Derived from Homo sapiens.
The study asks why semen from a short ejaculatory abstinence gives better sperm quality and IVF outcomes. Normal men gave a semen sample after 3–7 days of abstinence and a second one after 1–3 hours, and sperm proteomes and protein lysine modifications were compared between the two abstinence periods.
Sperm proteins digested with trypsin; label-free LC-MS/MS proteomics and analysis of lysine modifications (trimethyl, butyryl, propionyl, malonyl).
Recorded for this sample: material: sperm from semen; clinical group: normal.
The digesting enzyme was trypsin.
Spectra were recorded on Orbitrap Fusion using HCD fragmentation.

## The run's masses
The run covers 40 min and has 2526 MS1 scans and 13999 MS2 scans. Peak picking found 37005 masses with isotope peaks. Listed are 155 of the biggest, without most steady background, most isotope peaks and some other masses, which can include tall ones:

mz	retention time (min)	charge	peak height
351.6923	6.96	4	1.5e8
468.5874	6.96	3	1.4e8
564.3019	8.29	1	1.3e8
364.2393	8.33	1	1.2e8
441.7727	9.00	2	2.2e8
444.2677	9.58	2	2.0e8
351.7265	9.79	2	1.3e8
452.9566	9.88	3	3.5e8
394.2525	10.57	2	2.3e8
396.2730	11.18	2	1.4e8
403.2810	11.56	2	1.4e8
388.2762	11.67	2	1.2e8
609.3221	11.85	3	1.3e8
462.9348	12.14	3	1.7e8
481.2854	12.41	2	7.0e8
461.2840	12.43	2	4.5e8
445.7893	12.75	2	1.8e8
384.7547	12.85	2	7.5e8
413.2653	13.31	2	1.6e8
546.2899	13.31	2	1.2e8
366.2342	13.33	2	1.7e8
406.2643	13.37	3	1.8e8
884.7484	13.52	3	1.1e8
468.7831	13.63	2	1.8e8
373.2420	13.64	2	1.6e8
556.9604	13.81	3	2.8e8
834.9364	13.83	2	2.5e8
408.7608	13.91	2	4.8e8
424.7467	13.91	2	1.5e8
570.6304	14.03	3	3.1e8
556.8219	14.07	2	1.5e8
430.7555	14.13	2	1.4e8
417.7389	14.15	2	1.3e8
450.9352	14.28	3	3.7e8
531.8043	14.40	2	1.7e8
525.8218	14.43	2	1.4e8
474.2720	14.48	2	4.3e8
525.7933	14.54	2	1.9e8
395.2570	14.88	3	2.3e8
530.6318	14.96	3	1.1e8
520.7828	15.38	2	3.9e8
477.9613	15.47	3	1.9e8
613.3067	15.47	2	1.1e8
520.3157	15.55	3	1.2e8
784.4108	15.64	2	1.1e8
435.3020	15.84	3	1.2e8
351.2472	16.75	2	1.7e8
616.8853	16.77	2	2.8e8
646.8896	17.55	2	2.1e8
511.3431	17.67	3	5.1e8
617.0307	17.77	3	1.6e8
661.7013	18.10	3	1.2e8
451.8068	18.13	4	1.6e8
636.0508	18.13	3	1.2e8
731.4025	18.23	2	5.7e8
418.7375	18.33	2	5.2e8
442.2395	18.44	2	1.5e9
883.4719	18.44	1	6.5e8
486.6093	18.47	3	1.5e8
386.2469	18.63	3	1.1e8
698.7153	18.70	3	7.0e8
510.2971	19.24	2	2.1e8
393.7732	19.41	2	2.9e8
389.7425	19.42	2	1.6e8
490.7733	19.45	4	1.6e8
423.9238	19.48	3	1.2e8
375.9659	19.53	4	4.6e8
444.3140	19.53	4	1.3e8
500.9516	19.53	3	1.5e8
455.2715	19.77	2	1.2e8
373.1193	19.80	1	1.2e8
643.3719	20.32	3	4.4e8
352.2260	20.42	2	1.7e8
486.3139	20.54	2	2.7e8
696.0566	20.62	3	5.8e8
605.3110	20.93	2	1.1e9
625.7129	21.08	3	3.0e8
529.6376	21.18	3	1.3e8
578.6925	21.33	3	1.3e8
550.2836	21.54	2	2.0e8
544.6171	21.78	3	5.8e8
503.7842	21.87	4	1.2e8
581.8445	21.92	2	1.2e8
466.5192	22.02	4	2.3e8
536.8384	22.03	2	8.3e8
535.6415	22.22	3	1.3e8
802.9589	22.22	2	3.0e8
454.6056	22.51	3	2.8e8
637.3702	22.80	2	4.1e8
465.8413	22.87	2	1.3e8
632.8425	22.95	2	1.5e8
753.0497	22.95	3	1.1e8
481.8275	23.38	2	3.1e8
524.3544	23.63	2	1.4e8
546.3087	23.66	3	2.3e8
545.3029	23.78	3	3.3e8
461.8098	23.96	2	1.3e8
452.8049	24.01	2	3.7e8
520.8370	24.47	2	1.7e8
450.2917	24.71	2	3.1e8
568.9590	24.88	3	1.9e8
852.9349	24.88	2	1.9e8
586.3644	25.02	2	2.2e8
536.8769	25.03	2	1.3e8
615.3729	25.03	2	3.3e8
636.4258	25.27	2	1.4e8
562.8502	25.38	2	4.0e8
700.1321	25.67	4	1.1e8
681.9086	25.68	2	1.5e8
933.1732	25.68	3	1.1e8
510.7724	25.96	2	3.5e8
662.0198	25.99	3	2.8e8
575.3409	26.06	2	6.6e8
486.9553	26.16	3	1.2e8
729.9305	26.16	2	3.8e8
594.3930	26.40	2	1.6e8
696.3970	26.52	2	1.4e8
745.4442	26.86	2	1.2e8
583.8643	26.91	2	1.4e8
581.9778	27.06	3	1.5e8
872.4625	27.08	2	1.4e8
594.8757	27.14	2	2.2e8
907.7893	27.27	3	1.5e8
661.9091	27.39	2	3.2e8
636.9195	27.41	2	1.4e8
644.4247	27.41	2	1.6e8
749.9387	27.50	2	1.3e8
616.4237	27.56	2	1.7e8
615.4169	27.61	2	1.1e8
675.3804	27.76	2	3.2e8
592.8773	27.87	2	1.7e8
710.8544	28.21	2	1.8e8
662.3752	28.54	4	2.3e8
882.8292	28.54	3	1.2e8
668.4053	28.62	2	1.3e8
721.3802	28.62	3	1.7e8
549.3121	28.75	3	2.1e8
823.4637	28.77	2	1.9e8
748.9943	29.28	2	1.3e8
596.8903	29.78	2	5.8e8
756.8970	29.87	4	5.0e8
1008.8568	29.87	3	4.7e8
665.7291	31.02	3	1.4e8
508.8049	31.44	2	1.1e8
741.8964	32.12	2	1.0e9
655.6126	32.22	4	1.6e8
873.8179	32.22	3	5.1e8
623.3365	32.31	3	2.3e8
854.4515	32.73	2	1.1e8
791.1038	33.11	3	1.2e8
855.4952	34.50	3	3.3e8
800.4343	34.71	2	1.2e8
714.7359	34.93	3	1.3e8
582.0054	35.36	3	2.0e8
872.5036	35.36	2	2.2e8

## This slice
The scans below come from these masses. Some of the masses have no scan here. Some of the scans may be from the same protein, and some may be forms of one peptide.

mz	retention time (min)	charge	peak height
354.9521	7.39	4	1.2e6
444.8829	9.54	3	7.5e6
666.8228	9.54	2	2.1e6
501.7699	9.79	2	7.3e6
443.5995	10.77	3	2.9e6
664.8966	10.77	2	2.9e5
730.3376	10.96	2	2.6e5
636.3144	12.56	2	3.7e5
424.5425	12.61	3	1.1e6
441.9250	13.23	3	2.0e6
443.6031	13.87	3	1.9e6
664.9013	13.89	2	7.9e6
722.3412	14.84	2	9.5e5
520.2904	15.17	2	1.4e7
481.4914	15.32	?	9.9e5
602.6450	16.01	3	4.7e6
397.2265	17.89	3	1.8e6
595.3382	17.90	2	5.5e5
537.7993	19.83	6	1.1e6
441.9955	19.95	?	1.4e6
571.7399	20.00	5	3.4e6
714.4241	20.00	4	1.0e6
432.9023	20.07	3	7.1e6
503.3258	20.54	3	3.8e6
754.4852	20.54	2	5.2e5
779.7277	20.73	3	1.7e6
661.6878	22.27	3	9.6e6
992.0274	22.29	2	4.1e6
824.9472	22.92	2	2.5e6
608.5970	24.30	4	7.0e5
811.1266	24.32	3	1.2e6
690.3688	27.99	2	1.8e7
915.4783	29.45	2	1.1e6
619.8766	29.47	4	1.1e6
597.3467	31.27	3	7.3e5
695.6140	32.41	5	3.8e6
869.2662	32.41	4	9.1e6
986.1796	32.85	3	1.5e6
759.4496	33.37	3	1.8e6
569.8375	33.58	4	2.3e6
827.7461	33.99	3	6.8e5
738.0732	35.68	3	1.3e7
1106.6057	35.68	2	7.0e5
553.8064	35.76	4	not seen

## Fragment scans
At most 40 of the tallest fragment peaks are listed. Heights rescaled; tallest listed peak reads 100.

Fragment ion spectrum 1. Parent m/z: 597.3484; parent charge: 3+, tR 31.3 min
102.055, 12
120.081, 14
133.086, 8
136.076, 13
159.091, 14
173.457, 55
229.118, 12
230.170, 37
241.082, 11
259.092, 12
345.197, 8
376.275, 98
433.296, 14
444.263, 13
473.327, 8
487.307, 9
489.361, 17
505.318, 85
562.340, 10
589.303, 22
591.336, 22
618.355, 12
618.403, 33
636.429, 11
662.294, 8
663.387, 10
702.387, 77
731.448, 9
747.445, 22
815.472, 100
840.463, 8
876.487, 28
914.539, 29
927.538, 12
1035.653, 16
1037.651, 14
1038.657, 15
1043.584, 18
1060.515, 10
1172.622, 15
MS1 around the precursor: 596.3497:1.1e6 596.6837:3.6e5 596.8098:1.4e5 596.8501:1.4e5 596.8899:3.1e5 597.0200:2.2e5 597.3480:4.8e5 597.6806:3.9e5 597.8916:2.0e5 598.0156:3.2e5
Ions assigned: 376.275 y(1); 505.318 y(2); 618.403 y(3); 747.445 y(4); 876.487 y(5); 444.263 y(9)^3; 589.303 b(3); 702.387 b(4); 815.472 b(5); 914.539 b(6); 1043.584 b(7); 1172.622 b(8); 487.307 y(2)-H2O; 591.336 p-H2O^3; 229.118 internal VE; 241.082 internal EE-H2O; 259.092 internal EE; 102.055 imm E; 230.170 tag ion
Peptide: (tmt)-TEELLVEEIEK(tmt)
Assignment confidence: 90%
Protein: Dynein regulatory complex protein 9 (IQCG, Q9H095)

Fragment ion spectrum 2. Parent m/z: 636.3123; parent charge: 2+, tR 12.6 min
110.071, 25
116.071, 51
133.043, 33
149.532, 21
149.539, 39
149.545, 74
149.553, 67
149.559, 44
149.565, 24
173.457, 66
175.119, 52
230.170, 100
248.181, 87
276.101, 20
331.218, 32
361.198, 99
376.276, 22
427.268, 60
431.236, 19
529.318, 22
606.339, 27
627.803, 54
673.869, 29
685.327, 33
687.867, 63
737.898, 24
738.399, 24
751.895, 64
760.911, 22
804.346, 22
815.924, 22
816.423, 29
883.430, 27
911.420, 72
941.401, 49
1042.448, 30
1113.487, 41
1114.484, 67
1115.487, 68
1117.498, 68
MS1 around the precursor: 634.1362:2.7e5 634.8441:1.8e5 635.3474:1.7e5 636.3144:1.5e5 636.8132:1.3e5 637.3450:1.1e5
Ions assigned: 175.119 y(1); 361.198 y(2); 804.346 y(6); 941.401 y(7); 331.218 b(1); 685.327 b(4); 911.420 b(6); 883.430 a(6); 627.803 p-NH3^2; 110.071 imm H; 133.043 imm C(cam); 230.170 tag ion
Peptide: (tmt)-THGC(cam)PEWR
Assignment confidence: 99%
Protein: Rab11 family-interacting protein 5 (RAB11FIP5, Q9BXF6)

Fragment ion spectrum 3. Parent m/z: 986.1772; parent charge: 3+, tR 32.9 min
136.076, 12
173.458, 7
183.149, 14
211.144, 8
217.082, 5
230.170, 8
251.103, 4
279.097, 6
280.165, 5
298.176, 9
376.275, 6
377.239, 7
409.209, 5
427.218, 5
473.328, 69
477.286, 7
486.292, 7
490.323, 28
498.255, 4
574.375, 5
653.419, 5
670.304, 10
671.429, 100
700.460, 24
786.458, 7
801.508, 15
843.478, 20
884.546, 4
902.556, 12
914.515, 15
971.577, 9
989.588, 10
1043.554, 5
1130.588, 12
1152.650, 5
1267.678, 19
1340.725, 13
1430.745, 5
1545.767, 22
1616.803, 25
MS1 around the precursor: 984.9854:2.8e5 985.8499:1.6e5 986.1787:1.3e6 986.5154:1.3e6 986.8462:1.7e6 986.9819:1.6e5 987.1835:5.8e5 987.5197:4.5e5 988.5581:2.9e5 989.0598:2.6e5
Ions assigned: 376.275 y(1); 473.328 y(2); 574.375 y(3); 671.429 y(4); 786.458 y(5); 843.478 y(6); 914.515 y(7); 1043.554 y(8); 1130.588 y(9); 1340.725 y(11); 377.239 b(1); 490.323 b(2); 700.460 b(4); 801.508 b(5); 902.556 b(6); 989.588 b(7); 1152.650 b(8); 1267.678 b(9); 1430.745 b(10); 1545.767 b(11); 1616.803 b(12); 653.419 y(4)-H2O; 884.546 b(6)-H2O; 971.577 b(7)-H2O; 183.149 internal LP-CO; 211.144 internal LP; 217.082 internal SE; 251.103 internal SY; 279.097 internal YD; 280.165 internal PIS-H2O; 298.176 internal PIS; 427.218 internal PISE; 498.255 internal PISEA; 136.076 imm Y; 230.170 tag ion
Peptide: (tmt)-FLPITTSYDYDAPISEAGDPTPK(tmt)
Assignment confidence: 99%
Protein: Beta-galactosidase-1-like protein (GLB1L, Q6UWU2)

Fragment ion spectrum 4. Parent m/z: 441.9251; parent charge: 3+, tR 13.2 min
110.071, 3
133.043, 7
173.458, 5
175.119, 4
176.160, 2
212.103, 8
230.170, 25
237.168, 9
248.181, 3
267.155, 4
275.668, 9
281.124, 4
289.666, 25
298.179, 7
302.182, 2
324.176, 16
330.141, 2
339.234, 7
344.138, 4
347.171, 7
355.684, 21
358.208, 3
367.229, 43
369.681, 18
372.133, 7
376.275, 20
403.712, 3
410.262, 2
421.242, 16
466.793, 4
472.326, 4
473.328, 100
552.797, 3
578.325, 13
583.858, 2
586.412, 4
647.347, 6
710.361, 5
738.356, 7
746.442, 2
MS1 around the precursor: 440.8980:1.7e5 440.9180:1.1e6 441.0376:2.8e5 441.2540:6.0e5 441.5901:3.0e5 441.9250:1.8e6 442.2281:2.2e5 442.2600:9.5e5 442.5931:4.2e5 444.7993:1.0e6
Ions assigned: 376.275 y(1); 473.328 y(2); 237.168 y(2)^2; 586.412 y(3); 746.442 y(4); 367.229 b(1); 578.325 b(3); 289.666 b(3)^2; 738.356 b(4); 369.681 b(4)^2; 339.234 a(1); 710.361 a(4); 212.103 internal PN; 372.133 internal PNC(cam); 110.071 imm H; 133.043 imm C(cam); 230.170 tag ion
Peptide: (tmt)-HPNC(cam)LPK(tmt)
Assignment confidence: 99%
Protein: Phosphatidylinositol 4-phosphate 3-kinase C2 domain-containing subunit alpha (PIK3C2A, O00443)

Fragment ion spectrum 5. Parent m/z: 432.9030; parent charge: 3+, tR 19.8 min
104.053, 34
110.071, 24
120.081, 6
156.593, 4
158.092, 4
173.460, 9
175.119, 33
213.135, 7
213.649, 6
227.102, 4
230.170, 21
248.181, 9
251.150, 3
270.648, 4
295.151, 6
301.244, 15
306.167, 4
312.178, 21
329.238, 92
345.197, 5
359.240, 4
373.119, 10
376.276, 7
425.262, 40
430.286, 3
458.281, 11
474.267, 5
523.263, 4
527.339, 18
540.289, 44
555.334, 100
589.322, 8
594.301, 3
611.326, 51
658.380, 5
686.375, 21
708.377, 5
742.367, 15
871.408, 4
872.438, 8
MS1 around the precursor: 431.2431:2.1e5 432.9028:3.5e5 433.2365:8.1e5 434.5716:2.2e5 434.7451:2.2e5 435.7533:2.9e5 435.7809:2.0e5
Ions assigned: 175.119 y(1); 312.178 y(2); 156.593 y(2)^2; 425.262 y(3); 213.135 y(3)^2; 540.289 y(4); 270.648 y(4)^2; 611.326 y(5); 306.167 y(5)^2; 742.367 y(6); 871.408 y(7); 329.238 b(1); 555.334 b(3); 686.375 b(4); 872.438 b(6); 158.092 y(1)-NH3; 295.151 y(2)-NH3; 523.263 y(4)-NH3; 594.301 y(5)-NH3; 301.244 a(1); 527.339 a(3); 658.380 a(4); 227.102 internal PE; 251.150 internal LH; 104.053 imm M; 110.071 imm H; 230.170 tag ion
Peptide: (tmt)-VPEMADLHR
Assignment confidence: 99%
Protein: Superkiller complex protein 2 (SKIC2, Q15477)

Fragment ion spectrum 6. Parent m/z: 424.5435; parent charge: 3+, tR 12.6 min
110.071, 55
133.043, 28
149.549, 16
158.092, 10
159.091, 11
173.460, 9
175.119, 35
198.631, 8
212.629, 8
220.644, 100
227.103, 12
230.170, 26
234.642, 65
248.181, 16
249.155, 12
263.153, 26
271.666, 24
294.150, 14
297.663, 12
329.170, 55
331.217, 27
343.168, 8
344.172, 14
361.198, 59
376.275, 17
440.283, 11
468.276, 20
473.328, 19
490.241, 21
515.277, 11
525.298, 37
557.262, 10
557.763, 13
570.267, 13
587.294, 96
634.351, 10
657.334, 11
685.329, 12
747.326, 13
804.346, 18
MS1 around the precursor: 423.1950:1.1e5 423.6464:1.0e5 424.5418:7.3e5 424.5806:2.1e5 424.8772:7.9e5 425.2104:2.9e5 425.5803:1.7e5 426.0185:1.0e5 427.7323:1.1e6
The same neutral mass as scan 2, in a different charge state and at about the same time. Recurring here: scan 2's b(1), b(4), y(1), y(2) and y(6).
Ions assigned: 175.119 y(1); 361.198 y(2); 490.241 y(3); 587.294 y(4); 294.150 y(4)^2; 747.326 y(5); 804.346 y(6); 331.217 b(1); 468.276 b(2); 234.642 b(2)^2; 525.298 b(3); 263.153 b(3)^2; 685.329 b(4); 343.168 b(4)^2; 158.092 y(1)-NH3; 344.172 y(2)-NH3; 570.267 y(4)-NH3; 440.283 a(2); 657.334 a(4); 227.103 internal PE; 110.071 imm H; 133.043 imm C(cam); 159.091 imm W; 230.170 tag ion
Peptide: (tmt)-THGC(cam)PEWR
Assignment confidence: 99%
Protein: Rab11 family-interacting protein 5 (RAB11FIP5, Q9BXF6)

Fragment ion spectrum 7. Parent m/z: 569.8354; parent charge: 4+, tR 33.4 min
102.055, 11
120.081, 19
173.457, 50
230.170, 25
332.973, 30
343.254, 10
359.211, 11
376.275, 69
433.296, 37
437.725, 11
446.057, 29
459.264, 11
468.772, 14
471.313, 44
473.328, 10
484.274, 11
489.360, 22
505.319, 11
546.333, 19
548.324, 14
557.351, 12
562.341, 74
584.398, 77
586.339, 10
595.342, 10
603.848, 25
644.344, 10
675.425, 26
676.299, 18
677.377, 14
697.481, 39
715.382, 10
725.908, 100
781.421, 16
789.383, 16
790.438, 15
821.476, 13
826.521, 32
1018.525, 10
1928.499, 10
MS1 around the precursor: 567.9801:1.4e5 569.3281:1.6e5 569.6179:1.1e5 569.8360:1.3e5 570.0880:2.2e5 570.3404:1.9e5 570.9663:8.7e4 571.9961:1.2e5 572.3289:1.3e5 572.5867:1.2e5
Ions assigned: 376.275 y(1); 433.296 y(2); 548.324 y(3); 546.333 y(5)^2; 603.848 y(6)^2; 677.377 y(7)^2; 725.908 y(8)^2; 484.274 y(8)^3; 343.254 b(1); 471.313 b(2); 584.398 b(3); 697.481 b(4); 826.521 b(5); 781.421 y(9)-H2O^2; 1018.525 internal PFDK(tmt)WD; 102.055 imm E; 120.081 imm F; 230.170 tag ion
Peptide: (tmt)-LQLLEPFDK(tmt)WDGK(tmt)
Assignment confidence: 99%
Protein: Aconitate hydratase, mitochondrial (ACO2, Q99798)

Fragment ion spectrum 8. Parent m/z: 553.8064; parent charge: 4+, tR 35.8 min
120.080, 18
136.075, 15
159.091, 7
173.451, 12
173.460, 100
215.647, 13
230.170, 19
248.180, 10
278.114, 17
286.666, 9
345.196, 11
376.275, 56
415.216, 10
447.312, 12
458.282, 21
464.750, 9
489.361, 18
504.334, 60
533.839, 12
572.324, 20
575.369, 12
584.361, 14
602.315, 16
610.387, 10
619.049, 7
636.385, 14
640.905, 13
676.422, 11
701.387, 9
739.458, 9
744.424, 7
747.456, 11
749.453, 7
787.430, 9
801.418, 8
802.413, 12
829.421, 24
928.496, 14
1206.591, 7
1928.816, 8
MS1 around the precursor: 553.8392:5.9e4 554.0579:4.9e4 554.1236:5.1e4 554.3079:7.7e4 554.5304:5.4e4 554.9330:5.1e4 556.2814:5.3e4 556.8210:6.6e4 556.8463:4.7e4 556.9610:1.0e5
Ions assigned: 376.275 y(1); 447.312 y(2); 504.334 y(3); 575.369 y(4); 676.422 y(5); 747.456 y(6); 345.196 b(1); 458.282 b(2); 572.324 b(3); 829.421 b(5); 928.496 b(6); 215.647 y(2)-NH3^2; 278.114 internal YN; 120.080 imm F; 136.075 imm Y; 230.170 tag ion
Peptide: (tmt)-DINQEVYNFLATAGAK(tmt)
Assignment confidence: 99%
Protein: Aconitate hydratase, mitochondrial (ACO2, Q99798)

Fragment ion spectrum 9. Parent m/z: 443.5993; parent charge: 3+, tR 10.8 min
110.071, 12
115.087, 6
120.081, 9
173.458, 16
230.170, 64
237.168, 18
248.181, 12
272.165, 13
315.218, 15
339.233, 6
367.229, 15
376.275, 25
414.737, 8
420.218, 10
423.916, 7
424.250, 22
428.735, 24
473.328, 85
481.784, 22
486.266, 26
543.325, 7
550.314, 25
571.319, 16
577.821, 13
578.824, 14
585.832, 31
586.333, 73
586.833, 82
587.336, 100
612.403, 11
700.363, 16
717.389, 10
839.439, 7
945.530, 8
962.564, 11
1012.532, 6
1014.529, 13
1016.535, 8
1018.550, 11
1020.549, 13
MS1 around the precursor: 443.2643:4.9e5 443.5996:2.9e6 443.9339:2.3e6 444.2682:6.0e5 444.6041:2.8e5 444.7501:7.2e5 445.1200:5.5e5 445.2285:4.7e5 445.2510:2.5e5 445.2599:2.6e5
Ions assigned: 376.275 y(1); 473.328 y(2); 237.168 y(2)^2; 315.218 y(3)^2; 962.564 y(6); 481.784 y(6)^2; 367.229 b(1); 424.250 b(2); 571.319 b(3); 700.363 b(4); 428.735 b(5)^2; 612.403 y(3)-NH3; 945.530 y(6)-NH3; 839.439 b(5)-NH3; 420.218 b(5)-NH3^2; 339.233 a(1); 543.325 a(3); 110.071 imm H; 120.081 imm F; 230.170 tag ion
Peptide: (tmt)-HGFERPK(tmt)
Assignment confidence: 99%
Protein: Pyruvate dehydrogenase phosphatase regulatory subunit, mitochondrial (PDPR, Q8NCN5)

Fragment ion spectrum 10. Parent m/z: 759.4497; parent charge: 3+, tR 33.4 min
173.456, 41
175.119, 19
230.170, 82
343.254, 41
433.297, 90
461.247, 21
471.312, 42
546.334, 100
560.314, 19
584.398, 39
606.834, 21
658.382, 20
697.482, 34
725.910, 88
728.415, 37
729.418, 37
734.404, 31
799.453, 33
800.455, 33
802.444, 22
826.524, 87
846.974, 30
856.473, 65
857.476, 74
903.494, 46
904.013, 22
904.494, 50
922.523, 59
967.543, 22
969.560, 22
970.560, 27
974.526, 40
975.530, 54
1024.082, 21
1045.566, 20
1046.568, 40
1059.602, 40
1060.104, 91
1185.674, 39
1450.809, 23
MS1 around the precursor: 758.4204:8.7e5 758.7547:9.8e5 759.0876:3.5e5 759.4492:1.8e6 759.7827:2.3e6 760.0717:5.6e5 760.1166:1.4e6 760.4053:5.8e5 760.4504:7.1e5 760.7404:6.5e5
The same neutral mass as scan 7, in a different charge state and at about the same time. The peaks in common include that scan's b(1), b(2), b(3), b(4), b(5), y(2), y(5)^2 and y(8)^2.
Ions assigned: 433.297 y(2); 734.404 y(4); 546.334 y(5)^2; 1450.809 y(8); 725.910 y(8)^2; 846.974 y(10)^2; 967.543 y(12)^2; 343.254 b(1); 471.312 b(2); 584.398 b(3); 697.482 b(4); 826.524 b(5); 1185.674 b(8); 922.523 b(11)^2; 903.494 internal PFDK(tmt)W; 230.170 tag ion; 904.494 internal PFDK(tmt)W iso1
Peptide: (tmt)-LQLLEPFDK(tmt)WDGK(tmt)
Assignment confidence: 99%
Protein: Aconitate hydratase, mitochondrial (ACO2, Q99798)

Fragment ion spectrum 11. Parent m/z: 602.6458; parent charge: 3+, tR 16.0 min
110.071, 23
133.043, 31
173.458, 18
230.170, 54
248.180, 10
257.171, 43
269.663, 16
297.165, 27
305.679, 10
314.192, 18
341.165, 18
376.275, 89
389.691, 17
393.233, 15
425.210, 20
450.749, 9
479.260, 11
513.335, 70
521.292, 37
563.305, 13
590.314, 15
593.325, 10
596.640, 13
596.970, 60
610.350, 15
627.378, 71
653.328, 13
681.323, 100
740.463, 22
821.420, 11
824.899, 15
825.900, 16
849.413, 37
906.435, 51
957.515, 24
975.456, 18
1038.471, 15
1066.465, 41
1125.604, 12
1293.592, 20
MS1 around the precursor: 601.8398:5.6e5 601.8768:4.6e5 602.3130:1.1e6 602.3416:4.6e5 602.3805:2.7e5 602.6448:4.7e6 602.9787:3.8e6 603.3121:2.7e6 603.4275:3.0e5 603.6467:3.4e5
Ions assigned: 376.275 y(1); 513.335 y(2); 257.171 y(2)^2; 627.378 y(3); 314.192 y(3)^2; 740.463 y(4); 450.749 y(5)^2; 957.515 y(6); 479.260 y(6)^2; 1125.604 y(8); 563.305 y(8)^2; 393.233 b(1); 521.292 b(2); 681.323 b(3); 849.413 b(5); 906.435 b(6); 1066.465 b(7); 1293.592 b(9); 610.350 y(3)-NH3; 305.679 y(3)-NH3^2; 653.328 a(3); 821.420 a(5); 1038.471 a(7); 596.640 p-H2O^3; 596.970 p-NH3^3; 110.071 imm H; 133.043 imm C(cam); 230.170 tag ion
Peptide: (tmt)-YQC(cam)PAGC(cam)LNHK(tmt)
Assignment confidence: 99%
Protein: Cysteine-rich secretory protein LCCL domain-containing 2 (CRISPLD2, Q9H0B8)

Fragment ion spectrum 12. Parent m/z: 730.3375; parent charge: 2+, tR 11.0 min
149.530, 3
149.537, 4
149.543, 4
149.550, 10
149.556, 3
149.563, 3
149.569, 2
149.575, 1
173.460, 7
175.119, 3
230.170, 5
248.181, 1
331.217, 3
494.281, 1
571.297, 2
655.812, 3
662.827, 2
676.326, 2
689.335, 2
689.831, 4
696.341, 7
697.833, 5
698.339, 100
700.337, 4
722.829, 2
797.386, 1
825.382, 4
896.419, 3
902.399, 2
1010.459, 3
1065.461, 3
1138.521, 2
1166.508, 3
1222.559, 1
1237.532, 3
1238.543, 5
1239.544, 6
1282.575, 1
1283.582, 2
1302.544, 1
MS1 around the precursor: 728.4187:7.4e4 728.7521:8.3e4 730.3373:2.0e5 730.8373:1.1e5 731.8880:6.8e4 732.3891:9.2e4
Ions assigned: 175.119 y(1); 331.217 b(1); 494.281 b(2); 696.341 b(4); 825.382 b(5); 896.419 b(6); 1010.459 b(7); 1138.521 b(8); 571.297 y(5)-CH4SO; 700.337 y(6)-CH4SO; 902.399 y(8)-CH4SO; 1065.461 y(9)-CH4SO; 797.386 a(5); 698.339 p-CH4SO^2; 230.170 tag ion
Peptide: (tmt)-TYSDEANQM(ox)R
Assignment confidence: 90%
Protein: Rab11 family-interacting protein 5 (RAB11FIP5, Q9BXF6)

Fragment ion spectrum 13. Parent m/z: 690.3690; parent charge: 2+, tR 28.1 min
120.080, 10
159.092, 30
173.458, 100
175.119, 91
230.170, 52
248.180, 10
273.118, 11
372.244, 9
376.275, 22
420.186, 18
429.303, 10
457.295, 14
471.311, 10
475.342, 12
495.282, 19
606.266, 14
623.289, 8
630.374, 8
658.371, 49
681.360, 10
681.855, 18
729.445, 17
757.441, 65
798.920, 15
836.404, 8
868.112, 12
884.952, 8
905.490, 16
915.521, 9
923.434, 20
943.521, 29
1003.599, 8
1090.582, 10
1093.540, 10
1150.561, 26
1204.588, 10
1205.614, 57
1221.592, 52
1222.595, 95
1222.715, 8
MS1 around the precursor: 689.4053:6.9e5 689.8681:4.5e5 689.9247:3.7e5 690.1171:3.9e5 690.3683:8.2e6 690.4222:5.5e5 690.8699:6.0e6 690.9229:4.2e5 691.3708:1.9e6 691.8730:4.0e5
Ions assigned: 175.119 y(1); 623.289 y(4); 836.404 y(6); 923.434 y(7); 1093.540 y(9); 457.295 b(3); 658.371 b(5); 757.441 b(6); 943.521 b(7); 1090.582 b(8); 1205.614 b(9); 273.118 y(2)-NH3; 420.186 y(3)-NH3; 606.266 y(4)-NH3; 429.303 a(3); 630.374 a(5); 729.445 a(6); 915.521 a(7); 681.360 p-H2O^2; 681.855 p-NH3^2; 120.080 imm F; 159.092 imm W; 230.170 tag ion
Peptide: (tmt)-GGISNVWFDR
Assignment confidence: 99%
Protein: Lysophospholipase-like protein 1 (LYPLAL1, Q5VWZ2)

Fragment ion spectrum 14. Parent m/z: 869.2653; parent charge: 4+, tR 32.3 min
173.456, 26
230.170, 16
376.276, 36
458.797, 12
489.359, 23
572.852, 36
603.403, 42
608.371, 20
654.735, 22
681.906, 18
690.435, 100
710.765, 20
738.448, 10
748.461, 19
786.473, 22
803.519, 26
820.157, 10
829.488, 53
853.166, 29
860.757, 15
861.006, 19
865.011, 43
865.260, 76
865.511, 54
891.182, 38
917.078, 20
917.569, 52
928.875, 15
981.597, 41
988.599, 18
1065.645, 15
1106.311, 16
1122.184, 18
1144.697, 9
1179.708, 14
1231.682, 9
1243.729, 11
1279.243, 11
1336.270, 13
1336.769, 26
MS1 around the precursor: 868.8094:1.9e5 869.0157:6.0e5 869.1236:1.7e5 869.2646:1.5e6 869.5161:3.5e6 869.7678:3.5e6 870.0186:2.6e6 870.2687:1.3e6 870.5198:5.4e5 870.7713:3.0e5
Ions assigned: 376.276 y(1); 489.359 y(2); 603.403 y(3); 690.435 y(4); 803.519 y(5); 917.569 y(6); 988.599 y(7); 1231.682 y(9); 458.797 b(4)^2; 1144.697 b(6); 572.852 b(6)^2; 608.371 b(7)^2; 681.906 b(8)^2; 738.448 b(9)^2; 917.078 b(10)^2; 981.597 b(11)^2; 654.735 b(11)^3; 1065.645 b(13)^2; 710.765 b(13)^3; 1122.184 b(14)^2; 748.461 b(14)^3; 786.473 b(15)^3; 1243.729 b(16)^2; 829.488 b(16)^3; 1279.243 b(17)^2; 853.166 b(17)^3; 1336.270 b(18)^2; 891.182 b(18)^3; 928.875 b(19)^3; 865.011 p-NH3^4; 230.170 tag ion; 865.260 p-NH3^4 iso1; 865.511 p-NH3^4 iso2; 1336.769 b(18)^2 iso1
Peptide: (tmt)-K(tmt)ISELDAFLK(tmt)EPALNEANLSNLK(tmt)
Assignment confidence: 99%
Protein: Proteasome activator complex subunit 1 (PSME1, Q06323)

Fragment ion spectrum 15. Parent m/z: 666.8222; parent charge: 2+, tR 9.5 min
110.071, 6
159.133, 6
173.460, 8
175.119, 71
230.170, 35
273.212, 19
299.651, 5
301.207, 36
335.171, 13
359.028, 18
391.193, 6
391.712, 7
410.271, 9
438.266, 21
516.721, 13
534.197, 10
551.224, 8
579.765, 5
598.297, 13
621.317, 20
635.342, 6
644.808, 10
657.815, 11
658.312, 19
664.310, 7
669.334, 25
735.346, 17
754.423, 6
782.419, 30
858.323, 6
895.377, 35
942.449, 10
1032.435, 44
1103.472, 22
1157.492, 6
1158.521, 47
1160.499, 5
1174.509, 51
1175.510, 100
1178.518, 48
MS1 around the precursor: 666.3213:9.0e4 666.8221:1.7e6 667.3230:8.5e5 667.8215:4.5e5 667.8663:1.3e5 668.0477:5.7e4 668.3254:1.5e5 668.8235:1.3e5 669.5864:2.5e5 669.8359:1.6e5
Ions assigned: 175.119 y(1); 391.193 y(3); 551.224 y(4); 664.310 y(5); 735.346 y(6); 895.377 y(7); 1032.435 y(8); 516.721 y(8)^2; 301.207 b(1); 438.266 b(2); 598.297 b(3); 669.334 b(4); 335.171 b(4)^2; 782.419 b(5); 391.712 b(5)^2; 942.449 b(6); 1158.521 b(8); 579.765 b(8)^2; 534.197 y(4)-NH3; 273.212 a(1); 410.271 a(2); 754.423 a(5); 657.815 p-H2O^2; 658.312 p-NH3^2; 110.071 imm H; 230.170 tag ion
Peptide: (tmt)-AHC(cam)AIC(cam)TDR
Assignment confidence: 99%
Protein: Protein kinase C iota type (PRKCI, P41743)

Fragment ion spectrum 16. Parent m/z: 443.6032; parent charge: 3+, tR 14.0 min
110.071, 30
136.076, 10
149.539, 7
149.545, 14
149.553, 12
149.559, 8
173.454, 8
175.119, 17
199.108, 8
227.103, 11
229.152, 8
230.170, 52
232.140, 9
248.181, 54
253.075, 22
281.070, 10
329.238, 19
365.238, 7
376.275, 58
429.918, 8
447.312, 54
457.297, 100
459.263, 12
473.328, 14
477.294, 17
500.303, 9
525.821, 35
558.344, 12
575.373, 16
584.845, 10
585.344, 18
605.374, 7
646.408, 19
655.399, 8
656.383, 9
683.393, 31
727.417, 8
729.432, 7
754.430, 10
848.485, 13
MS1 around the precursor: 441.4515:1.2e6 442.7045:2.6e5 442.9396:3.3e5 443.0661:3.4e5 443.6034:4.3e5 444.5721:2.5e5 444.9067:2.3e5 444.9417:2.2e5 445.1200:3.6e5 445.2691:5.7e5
Ions assigned: 376.275 y(1); 447.312 y(2); 575.373 y(3); 646.408 y(4); 329.238 b(1); 457.297 b(2); 683.393 b(4); 754.430 b(5); 558.344 y(3)-NH3; 655.399 a(4); 199.108 internal PE-CO; 227.103 internal PE; 230.170 tag ion
Peptide: (tmt)-VQPEAQAK(tmt)
Assignment confidence: 99%
Protein: Proteasome activator complex subunit 1 (PSME1, Q06323)

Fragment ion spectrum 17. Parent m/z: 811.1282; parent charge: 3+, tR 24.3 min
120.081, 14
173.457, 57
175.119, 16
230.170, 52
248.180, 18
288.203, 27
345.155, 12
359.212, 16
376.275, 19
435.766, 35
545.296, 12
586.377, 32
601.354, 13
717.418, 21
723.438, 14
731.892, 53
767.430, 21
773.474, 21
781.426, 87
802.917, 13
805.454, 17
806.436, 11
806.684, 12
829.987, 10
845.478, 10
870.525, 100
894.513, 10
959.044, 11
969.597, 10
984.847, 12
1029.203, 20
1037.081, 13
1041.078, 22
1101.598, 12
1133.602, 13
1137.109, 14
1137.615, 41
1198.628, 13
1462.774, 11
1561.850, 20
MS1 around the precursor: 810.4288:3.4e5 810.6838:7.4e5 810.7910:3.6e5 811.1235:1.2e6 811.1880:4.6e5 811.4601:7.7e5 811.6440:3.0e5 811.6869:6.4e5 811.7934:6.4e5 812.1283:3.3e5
Ions assigned: 376.275 y(1); 773.474 y(5); 870.525 y(6); 435.766 y(6)^2; 969.597 y(7); 829.987 y(12)^2; 894.513 y(13)^2; 1037.081 y(15)^2; 359.212 b(1); 545.296 b(2); 1462.774 b(9); 731.892 b(9)^2; 1561.850 b(10); 781.426 b(10)^2; 805.454 p-NH3^3; 230.170 tag ion
Peptide: (tmt)-EWVESMGGK(tmt)VPPATQK(tmt)
Assignment confidence: 99%
Protein: Hsc70-interacting protein (ST13, P50502) (or a close relative)

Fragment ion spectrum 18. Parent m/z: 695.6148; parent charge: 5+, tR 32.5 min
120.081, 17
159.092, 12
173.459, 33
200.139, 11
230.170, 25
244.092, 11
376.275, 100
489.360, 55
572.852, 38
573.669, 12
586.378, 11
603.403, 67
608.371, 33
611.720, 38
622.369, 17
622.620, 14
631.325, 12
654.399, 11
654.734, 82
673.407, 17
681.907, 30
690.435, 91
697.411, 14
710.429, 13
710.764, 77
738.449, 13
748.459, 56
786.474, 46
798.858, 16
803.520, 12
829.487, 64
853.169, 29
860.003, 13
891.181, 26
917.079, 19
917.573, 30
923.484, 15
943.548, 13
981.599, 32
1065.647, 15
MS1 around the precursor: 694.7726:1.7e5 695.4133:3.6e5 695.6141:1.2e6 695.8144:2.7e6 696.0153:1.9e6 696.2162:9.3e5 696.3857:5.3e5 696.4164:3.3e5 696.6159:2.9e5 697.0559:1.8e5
The same neutral mass as scan 14, at another charge and at about the same time. Recurring here: that scan's b(16)^3, b(17)^3, b(18)^3, y(1), y(2), y(3), y(4) and y(5).
Ions assigned: 376.275 y(1); 489.360 y(2); 603.403 y(3); 690.435 y(4); 803.520 y(5); 572.852 b(6)^2; 608.371 b(7)^2; 681.907 b(8)^2; 738.449 b(9)^2; 917.079 b(10)^2; 611.720 b(10)^3; 981.599 b(11)^2; 654.734 b(11)^3; 1065.647 b(13)^2; 710.764 b(13)^3; 748.459 b(14)^3; 786.474 b(15)^3; 829.487 b(16)^3; 853.169 b(17)^3; 891.181 b(18)^3; 586.378 y(3)-NH3; 673.407 y(4)-NH3; 244.092 internal NE; 120.081 imm F; 230.170 tag ion; 917.573 b(10)^2 iso1
Peptide: (tmt)-K(tmt)ISELDAFLK(tmt)EPALNEANLSNLK(tmt)
Assignment confidence: 99%
Protein: Proteasome activator complex subunit 1 (PSME1, Q06323)

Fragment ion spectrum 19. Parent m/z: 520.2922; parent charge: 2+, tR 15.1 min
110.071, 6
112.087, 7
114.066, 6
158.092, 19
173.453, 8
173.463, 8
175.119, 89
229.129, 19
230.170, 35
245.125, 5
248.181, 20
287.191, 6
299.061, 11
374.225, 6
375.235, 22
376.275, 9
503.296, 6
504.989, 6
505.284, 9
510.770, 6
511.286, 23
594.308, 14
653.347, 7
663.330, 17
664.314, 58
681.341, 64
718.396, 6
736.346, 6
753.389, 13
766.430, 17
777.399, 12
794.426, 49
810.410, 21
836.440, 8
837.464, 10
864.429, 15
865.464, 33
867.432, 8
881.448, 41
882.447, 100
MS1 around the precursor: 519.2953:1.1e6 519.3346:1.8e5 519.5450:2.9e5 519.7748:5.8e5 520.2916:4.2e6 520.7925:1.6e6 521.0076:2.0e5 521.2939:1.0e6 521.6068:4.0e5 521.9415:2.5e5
Ions assigned: 175.119 y(1); 503.296 y(5); 753.389 y(7); 287.191 b(1); 374.225 b(2); 594.308 b(4); 681.341 b(5); 794.426 b(6); 865.464 b(7); 158.092 y(1)-NH3; 229.129 y(2)-NH3; 663.330 b(5)-H2O; 653.347 a(5); 766.430 a(6); 837.464 a(7); 511.286 p-H2O^2; 112.087 imm R-NH3; 230.170 tag ion
Peptide: (tmt)-GSYGSLAR
Assignment confidence: 99%
Protein: Proteasome subunit beta type-4 (PSMB4, P28070)

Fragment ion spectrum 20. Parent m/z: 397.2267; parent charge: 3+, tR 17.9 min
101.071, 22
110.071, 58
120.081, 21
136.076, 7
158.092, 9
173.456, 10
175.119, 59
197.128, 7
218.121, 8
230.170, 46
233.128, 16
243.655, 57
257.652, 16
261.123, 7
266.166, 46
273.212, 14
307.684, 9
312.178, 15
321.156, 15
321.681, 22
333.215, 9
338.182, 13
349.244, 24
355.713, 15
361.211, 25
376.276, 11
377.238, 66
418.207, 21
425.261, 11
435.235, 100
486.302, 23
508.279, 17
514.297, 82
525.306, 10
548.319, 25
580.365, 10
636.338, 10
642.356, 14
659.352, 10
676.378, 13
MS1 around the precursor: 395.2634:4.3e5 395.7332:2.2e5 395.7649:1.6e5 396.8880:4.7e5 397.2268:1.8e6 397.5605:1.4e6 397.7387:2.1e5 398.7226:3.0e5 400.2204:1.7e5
Ions assigned: 175.119 y(1); 338.182 y(2); 435.235 y(3); 218.121 y(3)^2; 548.319 y(4); 676.378 y(5); 377.238 b(1); 514.297 b(2); 257.652 b(2)^2; 642.356 b(3); 321.681 b(3)^2; 508.279 b(6)^2; 158.092 y(1)-NH3; 321.156 y(2)-NH3; 418.207 y(3)-NH3; 659.352 y(5)-NH3; 349.244 a(1); 486.302 a(2); 233.128 internal PY-CO; 261.123 internal PY; 101.071 imm Q; 110.071 imm H; 120.081 imm F; 136.076 imm Y; 230.170 tag ion
Peptide: (tmt)-FHQLPYR
Assignment confidence: 99%
Protein: LETM1 domain-containing protein 1 (LETMD1, Q6P1Q0)

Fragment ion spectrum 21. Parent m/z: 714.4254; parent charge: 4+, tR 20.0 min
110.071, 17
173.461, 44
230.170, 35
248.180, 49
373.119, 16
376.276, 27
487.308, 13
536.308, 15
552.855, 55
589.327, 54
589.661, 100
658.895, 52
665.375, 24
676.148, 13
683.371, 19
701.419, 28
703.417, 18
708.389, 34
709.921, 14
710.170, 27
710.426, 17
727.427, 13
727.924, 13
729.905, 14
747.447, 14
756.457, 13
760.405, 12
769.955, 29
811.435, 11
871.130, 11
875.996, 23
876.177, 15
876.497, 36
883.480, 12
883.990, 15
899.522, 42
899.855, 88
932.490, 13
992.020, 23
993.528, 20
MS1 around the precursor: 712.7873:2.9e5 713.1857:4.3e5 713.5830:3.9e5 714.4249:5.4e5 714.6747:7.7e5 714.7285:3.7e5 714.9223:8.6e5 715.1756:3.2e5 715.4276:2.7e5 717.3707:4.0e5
Ions assigned: 376.276 y(1); 747.447 y(4); 552.855 y(5)^2; 658.895 y(7)^2; 727.427 y(8)^2; 487.308 b(5)^2; 701.419 b(9)^2; 769.955 b(10)^2; 875.996 b(12)^2; 703.417 b(13)^3; 709.921 p-H2O^4; 710.170 p-NH3^4; 110.071 imm H; 230.170 tag ion; 710.426 p-NH3^4 iso1; 727.924 y(8)^2 iso1; 876.497 b(12)^2 iso1
Peptide: (tmt)-DTGIK(tmt)VTVEHPDK(tmt)LEEK(tmt)
Assignment confidence: 90%
Protein: Maltose/maltodextrin-binding periplasmic protein (malE, P0AEX9, Escherichia coli)

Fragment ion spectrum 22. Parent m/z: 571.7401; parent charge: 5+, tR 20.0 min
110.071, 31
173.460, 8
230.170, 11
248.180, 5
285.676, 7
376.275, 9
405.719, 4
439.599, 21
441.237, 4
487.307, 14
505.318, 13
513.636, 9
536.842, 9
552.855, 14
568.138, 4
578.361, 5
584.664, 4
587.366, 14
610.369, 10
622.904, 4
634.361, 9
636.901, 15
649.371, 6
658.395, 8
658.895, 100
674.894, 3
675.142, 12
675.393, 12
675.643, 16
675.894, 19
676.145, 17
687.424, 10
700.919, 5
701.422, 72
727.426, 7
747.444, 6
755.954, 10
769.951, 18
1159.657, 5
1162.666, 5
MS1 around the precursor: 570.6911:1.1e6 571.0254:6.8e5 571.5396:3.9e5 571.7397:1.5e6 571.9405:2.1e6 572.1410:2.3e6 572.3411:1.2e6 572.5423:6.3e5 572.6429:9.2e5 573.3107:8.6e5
The same neutral mass as scan 21, in a different charge state and at about the same time. The peaks in common include scan 21's b(5)^2, b(9)^2, b(10)^2, y(1), y(4), y(5)^2, y(7)^2 and y(8)^2.
Ions assigned: 376.275 y(1); 505.318 y(2); 634.361 y(3); 747.444 y(4); 552.855 y(5)^2; 610.369 y(6)^2; 658.895 y(7)^2; 439.599 y(7)^3; 727.426 y(8)^2; 487.307 b(5)^2; 536.842 b(6)^2; 587.366 b(7)^2; 636.901 b(8)^2; 701.422 b(9)^2; 769.951 b(10)^2; 513.636 b(10)^3; 578.361 b(7)-H2O^2; 568.138 p-H2O^5; 110.071 imm H; 230.170 tag ion
Peptide: (tmt)-DTGIK(tmt)VTVEHPDK(tmt)LEEK(tmt)
Assignment confidence: 99%
Protein: Maltose/maltodextrin-binding periplasmic protein (malE, P0AEX9, Escherichia coli)

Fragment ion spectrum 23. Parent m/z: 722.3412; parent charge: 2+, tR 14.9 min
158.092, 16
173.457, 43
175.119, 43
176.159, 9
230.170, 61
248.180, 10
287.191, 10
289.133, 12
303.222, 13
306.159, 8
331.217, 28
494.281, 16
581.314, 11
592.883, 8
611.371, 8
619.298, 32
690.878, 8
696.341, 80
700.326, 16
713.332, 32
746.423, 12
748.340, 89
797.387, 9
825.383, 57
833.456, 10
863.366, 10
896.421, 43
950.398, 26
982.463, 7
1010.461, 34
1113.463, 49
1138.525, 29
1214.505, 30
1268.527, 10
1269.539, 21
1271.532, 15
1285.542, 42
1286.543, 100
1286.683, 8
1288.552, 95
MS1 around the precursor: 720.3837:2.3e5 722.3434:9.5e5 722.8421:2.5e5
Relative to scan 12, this peptide measures about 15.99 Da lighter. Recurring here: that scan's b(1), b(2), b(4), b(5), b(6), b(7), b(8) and y(1).
Ions assigned: 175.119 y(1); 306.159 y(2); 619.298 y(5); 748.340 y(6); 863.366 y(7); 950.398 y(8); 1113.463 y(9); 331.217 b(1); 494.281 b(2); 581.314 b(3); 696.341 b(4); 825.383 b(5); 896.421 b(6); 1010.461 b(7); 1138.525 b(8); 158.092 y(1)-NH3; 289.133 y(2)-NH3; 303.222 a(1); 797.387 a(5); 982.463 a(7); 713.332 p-H2O^2; 230.170 tag ion
Peptide: (tmt)-TYSDEANQMR
Assignment confidence: 99%
Protein: Rab11 family-interacting protein 5 (RAB11FIP5, Q9BXF6)

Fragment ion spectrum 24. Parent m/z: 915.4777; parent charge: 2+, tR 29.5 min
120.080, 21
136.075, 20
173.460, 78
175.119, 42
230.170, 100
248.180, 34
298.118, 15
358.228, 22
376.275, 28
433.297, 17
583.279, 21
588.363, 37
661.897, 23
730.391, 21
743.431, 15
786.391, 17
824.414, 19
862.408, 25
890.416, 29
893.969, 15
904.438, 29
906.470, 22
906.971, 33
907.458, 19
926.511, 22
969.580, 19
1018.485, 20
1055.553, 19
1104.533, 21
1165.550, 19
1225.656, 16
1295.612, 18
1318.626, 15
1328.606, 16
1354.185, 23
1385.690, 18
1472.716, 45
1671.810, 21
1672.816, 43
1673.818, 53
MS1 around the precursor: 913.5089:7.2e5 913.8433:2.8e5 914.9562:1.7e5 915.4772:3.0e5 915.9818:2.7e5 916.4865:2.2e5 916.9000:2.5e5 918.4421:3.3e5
Ions assigned: 175.119 y(1); 926.511 y(7); 1055.553 y(8); 1225.656 y(10); 1385.690 y(11); 1472.716 y(12); 358.228 b(1); 904.438 b(6); 1018.485 b(7); 1165.550 b(8); 1328.606 b(9); 906.470 p-H2O^2; 906.971 p-NH3^2; 120.080 imm F; 136.075 imm Y; 230.170 tag ion
Peptide: (tmt)-QSC(cam)AVENFYILTR
Assignment confidence: 99%
Protein: Prostate and testis expressed protein 2 (PATE2, Q6UY27)

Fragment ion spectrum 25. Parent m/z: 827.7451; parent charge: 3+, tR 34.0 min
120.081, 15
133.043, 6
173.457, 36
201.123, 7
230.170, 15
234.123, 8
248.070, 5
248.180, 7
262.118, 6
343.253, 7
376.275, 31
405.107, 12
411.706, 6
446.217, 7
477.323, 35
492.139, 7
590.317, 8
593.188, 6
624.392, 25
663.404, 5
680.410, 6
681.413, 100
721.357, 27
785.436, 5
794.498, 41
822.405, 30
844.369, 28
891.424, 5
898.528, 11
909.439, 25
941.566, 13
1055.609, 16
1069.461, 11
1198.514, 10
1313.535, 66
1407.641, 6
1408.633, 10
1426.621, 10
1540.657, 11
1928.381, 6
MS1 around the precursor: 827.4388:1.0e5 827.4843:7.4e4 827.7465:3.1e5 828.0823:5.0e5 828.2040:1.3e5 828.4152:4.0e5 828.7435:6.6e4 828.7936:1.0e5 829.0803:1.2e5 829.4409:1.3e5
Ions assigned: 376.275 y(1); 477.323 y(2); 624.392 y(3); 681.413 y(4); 794.498 y(5); 941.566 y(6); 1055.609 y(7); 343.253 b(1); 590.317 b(3); 721.357 b(4); 822.405 b(5); 909.439 b(6); 1069.461 b(7); 1198.514 b(8); 1313.535 b(9); 1426.621 b(10); 1540.657 b(11); 663.404 y(4)-H2O; 891.424 b(6)-H2O; 234.123 internal NF-CO; 248.070 internal SC(cam); 262.118 internal NF; 405.107 internal C(cam)ED; 492.139 internal SC(cam)ED; 120.081 imm F; 133.043 imm C(cam); 230.170 tag ion
Peptide: (tmt)-LSC(cam)MTSC(cam)EDINFLGFTK(tmt)
Assignment confidence: 99%
Protein: Prostate and testis expressed protein 2 (PATE2, Q6UY27)

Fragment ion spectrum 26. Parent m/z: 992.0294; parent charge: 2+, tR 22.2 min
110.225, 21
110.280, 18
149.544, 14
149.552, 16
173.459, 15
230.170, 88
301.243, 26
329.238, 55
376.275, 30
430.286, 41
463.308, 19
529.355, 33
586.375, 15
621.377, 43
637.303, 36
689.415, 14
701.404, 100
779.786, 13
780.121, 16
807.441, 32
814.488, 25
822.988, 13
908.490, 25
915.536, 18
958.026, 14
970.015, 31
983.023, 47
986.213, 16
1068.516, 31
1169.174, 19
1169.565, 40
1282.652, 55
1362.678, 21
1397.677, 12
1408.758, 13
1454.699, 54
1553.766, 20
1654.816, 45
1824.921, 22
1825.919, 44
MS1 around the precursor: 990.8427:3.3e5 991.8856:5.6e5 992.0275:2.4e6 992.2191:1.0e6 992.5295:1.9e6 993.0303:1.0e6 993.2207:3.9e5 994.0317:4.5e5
Ions assigned: 376.275 y(1); 463.308 y(2); 621.377 y(4); 807.441 y(6); 908.490 y(7); 1068.516 y(8); 1169.565 y(9); 1282.652 y(10); 1397.677 y(11); 1454.699 y(12); 1553.766 y(13); 1654.816 y(14); 329.238 b(1); 430.286 b(2); 529.355 b(3); 586.375 b(4); 701.404 b(5); 814.488 b(6); 915.536 b(7); 1362.678 b(11); 301.243 a(1); 983.023 p-H2O^2; 230.170 tag ion
Peptide: (tmt)-VTVGDITC(cam)TGEGTSK(tmt)
Assignment confidence: 99%
Protein: Interferon-inducible double-stranded RNA-dependent protein kinase activator A (PRKRA, O75569)

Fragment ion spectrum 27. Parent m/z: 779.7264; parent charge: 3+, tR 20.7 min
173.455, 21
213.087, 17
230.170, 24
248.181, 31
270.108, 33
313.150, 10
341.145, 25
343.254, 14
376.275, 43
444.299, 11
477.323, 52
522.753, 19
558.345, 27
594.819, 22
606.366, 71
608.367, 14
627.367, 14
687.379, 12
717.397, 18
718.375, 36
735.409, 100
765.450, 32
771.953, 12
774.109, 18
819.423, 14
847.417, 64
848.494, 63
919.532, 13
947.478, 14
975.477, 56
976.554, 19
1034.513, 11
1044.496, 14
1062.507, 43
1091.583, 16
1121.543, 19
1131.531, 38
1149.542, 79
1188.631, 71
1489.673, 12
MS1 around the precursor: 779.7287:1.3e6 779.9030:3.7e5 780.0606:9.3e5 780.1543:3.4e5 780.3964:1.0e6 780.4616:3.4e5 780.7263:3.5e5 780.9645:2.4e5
Ions assigned: 376.275 y(1); 477.323 y(2); 606.366 y(3); 735.409 y(4); 848.494 y(5); 919.532 y(6); 976.554 y(7); 1091.583 y(8); 1188.631 y(9); 594.819 y(9)^2; 343.254 b(1); 444.299 b(2); 558.345 b(3); 718.375 b(4); 847.417 b(5); 975.477 b(6); 1062.507 b(7); 1149.542 b(8); 1489.673 b(12); 717.397 y(4)-H2O; 1044.496 b(7)-H2O; 1131.531 b(8)-H2O; 819.423 a(5); 947.478 a(6); 1034.513 a(7); 1121.543 a(8); 213.087 internal PD; 270.108 internal PDG; 341.145 internal PDGA; 230.170 tag ion
Peptide: (tmt)-ITNC(cam)EQSSPDGALEETK(tmt)
Assignment confidence: 99%
Protein: Transmembrane and coiled-coil domain-containing protein 5A (TMCO5A, Q8N6Q1)

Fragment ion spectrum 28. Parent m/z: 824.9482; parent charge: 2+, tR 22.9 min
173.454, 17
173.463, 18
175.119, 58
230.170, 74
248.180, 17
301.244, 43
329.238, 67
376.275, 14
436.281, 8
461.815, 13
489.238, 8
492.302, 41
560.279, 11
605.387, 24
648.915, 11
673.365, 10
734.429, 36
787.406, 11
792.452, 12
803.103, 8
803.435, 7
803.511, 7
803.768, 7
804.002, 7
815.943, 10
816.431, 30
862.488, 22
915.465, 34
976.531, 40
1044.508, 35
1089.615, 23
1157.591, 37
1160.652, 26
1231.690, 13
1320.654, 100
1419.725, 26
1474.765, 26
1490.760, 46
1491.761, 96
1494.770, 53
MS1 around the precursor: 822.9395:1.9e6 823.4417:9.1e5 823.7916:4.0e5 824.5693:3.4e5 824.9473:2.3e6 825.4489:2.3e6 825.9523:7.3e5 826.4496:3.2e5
Ions assigned: 175.119 y(1); 489.238 y(4); 560.279 y(5); 673.365 y(6); 787.406 y(7); 915.465 y(8); 1044.508 y(9); 1157.591 y(10); 1320.654 y(11); 329.238 b(1); 492.302 b(2); 605.387 b(3); 734.429 b(4); 862.488 b(5); 976.531 b(6); 1089.615 b(7); 1160.652 b(8); 1231.690 b(9); 1474.765 b(11); 301.244 a(1); 815.943 p-H2O^2; 816.431 p-NH3^2; 230.170 tag ion
Peptide: (tmt)-VYLEQNLAAQDR
Assignment confidence: 99%
Protein: Tyrosine-protein phosphatase non-receptor type 23 (PTPN23, Q9H3S7)

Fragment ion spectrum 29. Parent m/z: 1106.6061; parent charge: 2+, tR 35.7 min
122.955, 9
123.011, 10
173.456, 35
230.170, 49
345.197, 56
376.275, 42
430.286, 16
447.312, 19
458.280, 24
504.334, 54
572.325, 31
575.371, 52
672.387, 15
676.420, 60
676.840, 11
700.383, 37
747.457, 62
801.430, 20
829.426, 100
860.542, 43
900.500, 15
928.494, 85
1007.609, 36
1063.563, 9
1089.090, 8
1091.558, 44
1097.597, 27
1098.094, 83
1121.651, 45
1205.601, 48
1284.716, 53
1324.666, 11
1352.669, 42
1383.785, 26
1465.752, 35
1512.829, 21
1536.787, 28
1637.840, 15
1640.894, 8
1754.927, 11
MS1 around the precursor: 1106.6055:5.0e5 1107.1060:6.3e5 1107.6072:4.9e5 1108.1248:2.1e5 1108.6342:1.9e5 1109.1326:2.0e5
Same neutral mass as scan 8, at another charge and at about the same time. Recurring here: scan 8's b(5), b(6), y(1), y(2), y(3), y(4), y(5) and y(6).
Ions assigned: 376.275 y(1); 447.312 y(2); 504.334 y(3); 575.371 y(4); 676.420 y(5); 747.457 y(6); 860.542 y(7); 1007.609 y(8); 1121.651 y(9); 1284.716 y(10); 1383.785 y(11); 1512.829 y(12); 1640.894 y(13); 1754.927 y(14); 345.197 b(1); 458.280 b(2); 572.325 b(3); 700.383 b(4); 829.426 b(5); 928.494 b(6); 1091.558 b(7); 1205.601 b(8); 1352.669 b(9); 1465.752 b(10); 1536.787 b(11); 1637.840 b(12); 430.286 a(2); 672.387 a(4); 801.430 a(5); 900.500 a(6); 1063.563 a(7); 1324.666 a(9); 1097.597 p-H2O^2; 1098.094 p-NH3^2; 230.170 tag ion
Peptide: (tmt)-DINQEVYNFLATAGAK(tmt)
Assignment confidence: 99%
Protein: Aconitate hydratase, mitochondrial (ACO2, Q99798)

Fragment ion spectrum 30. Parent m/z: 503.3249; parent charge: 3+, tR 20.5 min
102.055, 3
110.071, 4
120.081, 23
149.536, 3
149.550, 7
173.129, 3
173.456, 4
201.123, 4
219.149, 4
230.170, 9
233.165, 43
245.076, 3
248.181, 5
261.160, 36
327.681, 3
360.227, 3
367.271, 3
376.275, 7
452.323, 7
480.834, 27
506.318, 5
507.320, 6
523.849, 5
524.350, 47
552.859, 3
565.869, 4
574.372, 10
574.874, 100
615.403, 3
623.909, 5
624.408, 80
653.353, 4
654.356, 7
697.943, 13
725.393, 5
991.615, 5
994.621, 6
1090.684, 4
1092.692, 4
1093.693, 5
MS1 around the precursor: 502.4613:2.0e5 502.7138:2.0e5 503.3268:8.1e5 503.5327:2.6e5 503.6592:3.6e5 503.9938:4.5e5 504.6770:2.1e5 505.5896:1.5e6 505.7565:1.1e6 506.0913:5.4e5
Ions assigned: 376.275 y(1); 367.271 y(2)^2; 452.323 y(4)^2; 480.834 y(5)^2; 524.350 y(6)^2; 574.874 y(7)^2; 624.408 y(8)^2; 697.943 y(9)^2; 261.160 b(2); 360.227 b(3); 565.869 y(7)-H2O^2; 615.403 y(8)-H2O^2; 233.165 a(2); 173.129 internal VT-CO; 201.123 internal VT; 120.081 imm F; 230.170 tag ion
Peptide: LFVTSGGLK(tmt)K(tmt)
Assignment confidence: 99%
Protein: Sperm-associated antigen 6 (SPAG6, O75602)

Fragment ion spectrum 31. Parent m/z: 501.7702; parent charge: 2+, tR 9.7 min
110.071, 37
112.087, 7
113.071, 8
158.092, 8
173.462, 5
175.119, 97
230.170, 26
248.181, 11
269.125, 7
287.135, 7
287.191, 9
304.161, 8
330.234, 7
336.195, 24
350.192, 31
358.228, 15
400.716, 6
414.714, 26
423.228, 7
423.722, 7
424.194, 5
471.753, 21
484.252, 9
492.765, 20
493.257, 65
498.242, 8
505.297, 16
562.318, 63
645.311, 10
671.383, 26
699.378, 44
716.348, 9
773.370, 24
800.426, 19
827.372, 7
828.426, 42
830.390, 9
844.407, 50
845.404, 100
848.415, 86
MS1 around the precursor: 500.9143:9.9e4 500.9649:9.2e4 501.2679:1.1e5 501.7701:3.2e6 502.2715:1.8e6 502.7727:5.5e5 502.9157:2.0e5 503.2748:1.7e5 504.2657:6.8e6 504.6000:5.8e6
Ions assigned: 175.119 y(1); 304.161 y(2); 498.242 y(4); 645.311 y(5); 716.348 y(6); 287.191 b(1); 358.228 b(2); 505.297 b(3); 562.318 b(4); 699.378 b(5); 350.192 b(5)^2; 828.426 b(6); 414.714 b(6)^2; 158.092 y(1)-NH3; 287.135 y(2)-NH3; 424.194 y(3)-NH3; 330.234 a(2); 671.383 a(5); 800.426 a(6); 492.765 p-H2O^2; 493.257 p-NH3^2; 110.071 imm H; 112.087 imm R-NH3; 230.170 tag ion
Peptide: (tmt)-GAFGHER
Assignment confidence: 99%
Protein: Thymidylate kinase (DTYMK, P23919)

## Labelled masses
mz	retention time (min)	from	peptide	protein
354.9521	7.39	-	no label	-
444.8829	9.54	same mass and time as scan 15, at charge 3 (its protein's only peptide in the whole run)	(tmt)-AHC(cam)AIC(cam)TDR	PRKCI (rests on one peptide)
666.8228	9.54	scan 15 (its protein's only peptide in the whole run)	(tmt)-AHC(cam)AIC(cam)TDR	PRKCI (rests on one peptide)
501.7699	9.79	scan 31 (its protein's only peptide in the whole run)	(tmt)-GAFGHER	DTYMK (rests on one peptide)
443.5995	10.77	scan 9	(tmt)-HGFERPK(tmt)	PDPR
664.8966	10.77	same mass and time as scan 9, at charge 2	(tmt)-HGFERPK(tmt)	PDPR
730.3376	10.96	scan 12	(tmt)-TYSDEANQM(ox)R	RAB11FIP5
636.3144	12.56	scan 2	(tmt)-THGC(cam)PEWR	RAB11FIP5
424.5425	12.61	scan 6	(tmt)-THGC(cam)PEWR	RAB11FIP5
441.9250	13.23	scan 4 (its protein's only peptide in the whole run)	(tmt)-HPNC(cam)LPK(tmt)	PIK3C2A (rests on one peptide)
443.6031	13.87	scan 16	(tmt)-VQPEAQAK(tmt)	PSME1
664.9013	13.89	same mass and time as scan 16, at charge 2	(tmt)-VQPEAQAK(tmt)	PSME1
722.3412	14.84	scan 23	(tmt)-TYSDEANQMR	RAB11FIP5
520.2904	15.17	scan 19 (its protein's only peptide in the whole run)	(tmt)-GSYGSLAR	PSMB4 (rests on one peptide)
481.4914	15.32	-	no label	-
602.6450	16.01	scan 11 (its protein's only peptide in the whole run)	(tmt)-YQC(cam)PAGC(cam)LNHK(tmt)	CRISPLD2 (rests on one peptide)
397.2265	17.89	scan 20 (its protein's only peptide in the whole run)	(tmt)-FHQLPYR	LETMD1 (rests on one peptide)
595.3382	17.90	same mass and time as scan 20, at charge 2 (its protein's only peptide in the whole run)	(tmt)-FHQLPYR	LETMD1 (rests on one peptide)
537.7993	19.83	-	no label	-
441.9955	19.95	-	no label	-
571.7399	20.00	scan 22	(tmt)-DTGIK(tmt)VTVEHPDK(tmt)LEEK(tmt)	malE
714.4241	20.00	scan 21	(tmt)-DTGIK(tmt)VTVEHPDK(tmt)LEEK(tmt)	malE
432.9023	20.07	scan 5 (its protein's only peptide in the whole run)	(tmt)-VPEMADLHR	SKIC2 (rests on one peptide)
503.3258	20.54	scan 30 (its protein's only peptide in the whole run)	LFVTSGGLK(tmt)K(tmt)	SPAG6 (rests on one peptide)
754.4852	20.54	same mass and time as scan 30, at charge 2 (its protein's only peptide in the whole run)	LFVTSGGLK(tmt)K(tmt)	SPAG6 (rests on one peptide)
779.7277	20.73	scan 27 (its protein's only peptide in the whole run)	(tmt)-ITNC(cam)EQSSPDGALEETK(tmt)	TMCO5A (rests on one peptide)
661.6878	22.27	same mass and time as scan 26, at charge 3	(tmt)-VTVGDITC(cam)TGEGTSK(tmt)	PRKRA
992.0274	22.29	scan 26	(tmt)-VTVGDITC(cam)TGEGTSK(tmt)	PRKRA
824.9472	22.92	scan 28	(tmt)-VYLEQNLAAQDR	PTPN23
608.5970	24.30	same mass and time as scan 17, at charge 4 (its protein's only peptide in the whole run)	(tmt)-EWVESMGGK(tmt)VPPATQK(tmt)	ST13 (or a close relative) (rests on one peptide)
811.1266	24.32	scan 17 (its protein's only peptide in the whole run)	(tmt)-EWVESMGGK(tmt)VPPATQK(tmt)	ST13 (or a close relative) (rests on one peptide)
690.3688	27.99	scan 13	(tmt)-GGISNVWFDR	LYPLAL1
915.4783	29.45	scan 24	(tmt)-QSC(cam)AVENFYILTR	PATE2
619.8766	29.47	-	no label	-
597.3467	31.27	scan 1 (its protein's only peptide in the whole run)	(tmt)-TEELLVEEIEK(tmt)	IQCG (rests on one peptide)
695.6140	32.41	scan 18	(tmt)-K(tmt)ISELDAFLK(tmt)EPALNEANLSNLK(tmt)	PSME1
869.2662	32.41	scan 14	(tmt)-K(tmt)ISELDAFLK(tmt)EPALNEANLSNLK(tmt)	PSME1
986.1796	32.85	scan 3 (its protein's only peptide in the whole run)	(tmt)-FLPITTSYDYDAPISEAGDPTPK(tmt)	GLB1L (rests on one peptide)
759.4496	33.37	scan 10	(tmt)-LQLLEPFDK(tmt)WDGK(tmt)	ACO2
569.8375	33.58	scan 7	(tmt)-LQLLEPFDK(tmt)WDGK(tmt)	ACO2
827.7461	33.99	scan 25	(tmt)-LSC(cam)MTSC(cam)EDINFLGFTK(tmt)	PATE2
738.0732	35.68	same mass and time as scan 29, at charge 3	(tmt)-DINQEVYNFLATAGAK(tmt)	ACO2
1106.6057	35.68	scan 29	(tmt)-DINQEVYNFLATAGAK(tmt)	ACO2
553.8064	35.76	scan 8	(tmt)-DINQEVYNFLATAGAK(tmt)	ACO2

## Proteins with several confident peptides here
- Scans 2, 6, 12 and 23: 2 peptides of Rab11 family-interacting protein 5 (RAB11FIP5, Q9BXF6). These scans cover residues 63-70 and 305-314 of its 653 residues.
- Scans 7, 8, 10 and 29: 2 peptides of Aconitate hydratase, mitochondrial (ACO2, Q99798). These scans cover residues 145-160 and 565-577 of its 780 residues.
- Scans 14, 16 and 18: 2 peptides of Proteasome activator complex subunit 1 (PSME1, Q06323). These scans cover residues 6-13 and 36-58 of its 249 residues.
- Scans 24 and 25: 2 peptides of Prostate and testis expressed protein 2 (PATE2, Q6UY27). These scans cover residues 55-67 and 78-94 of its 113 residues.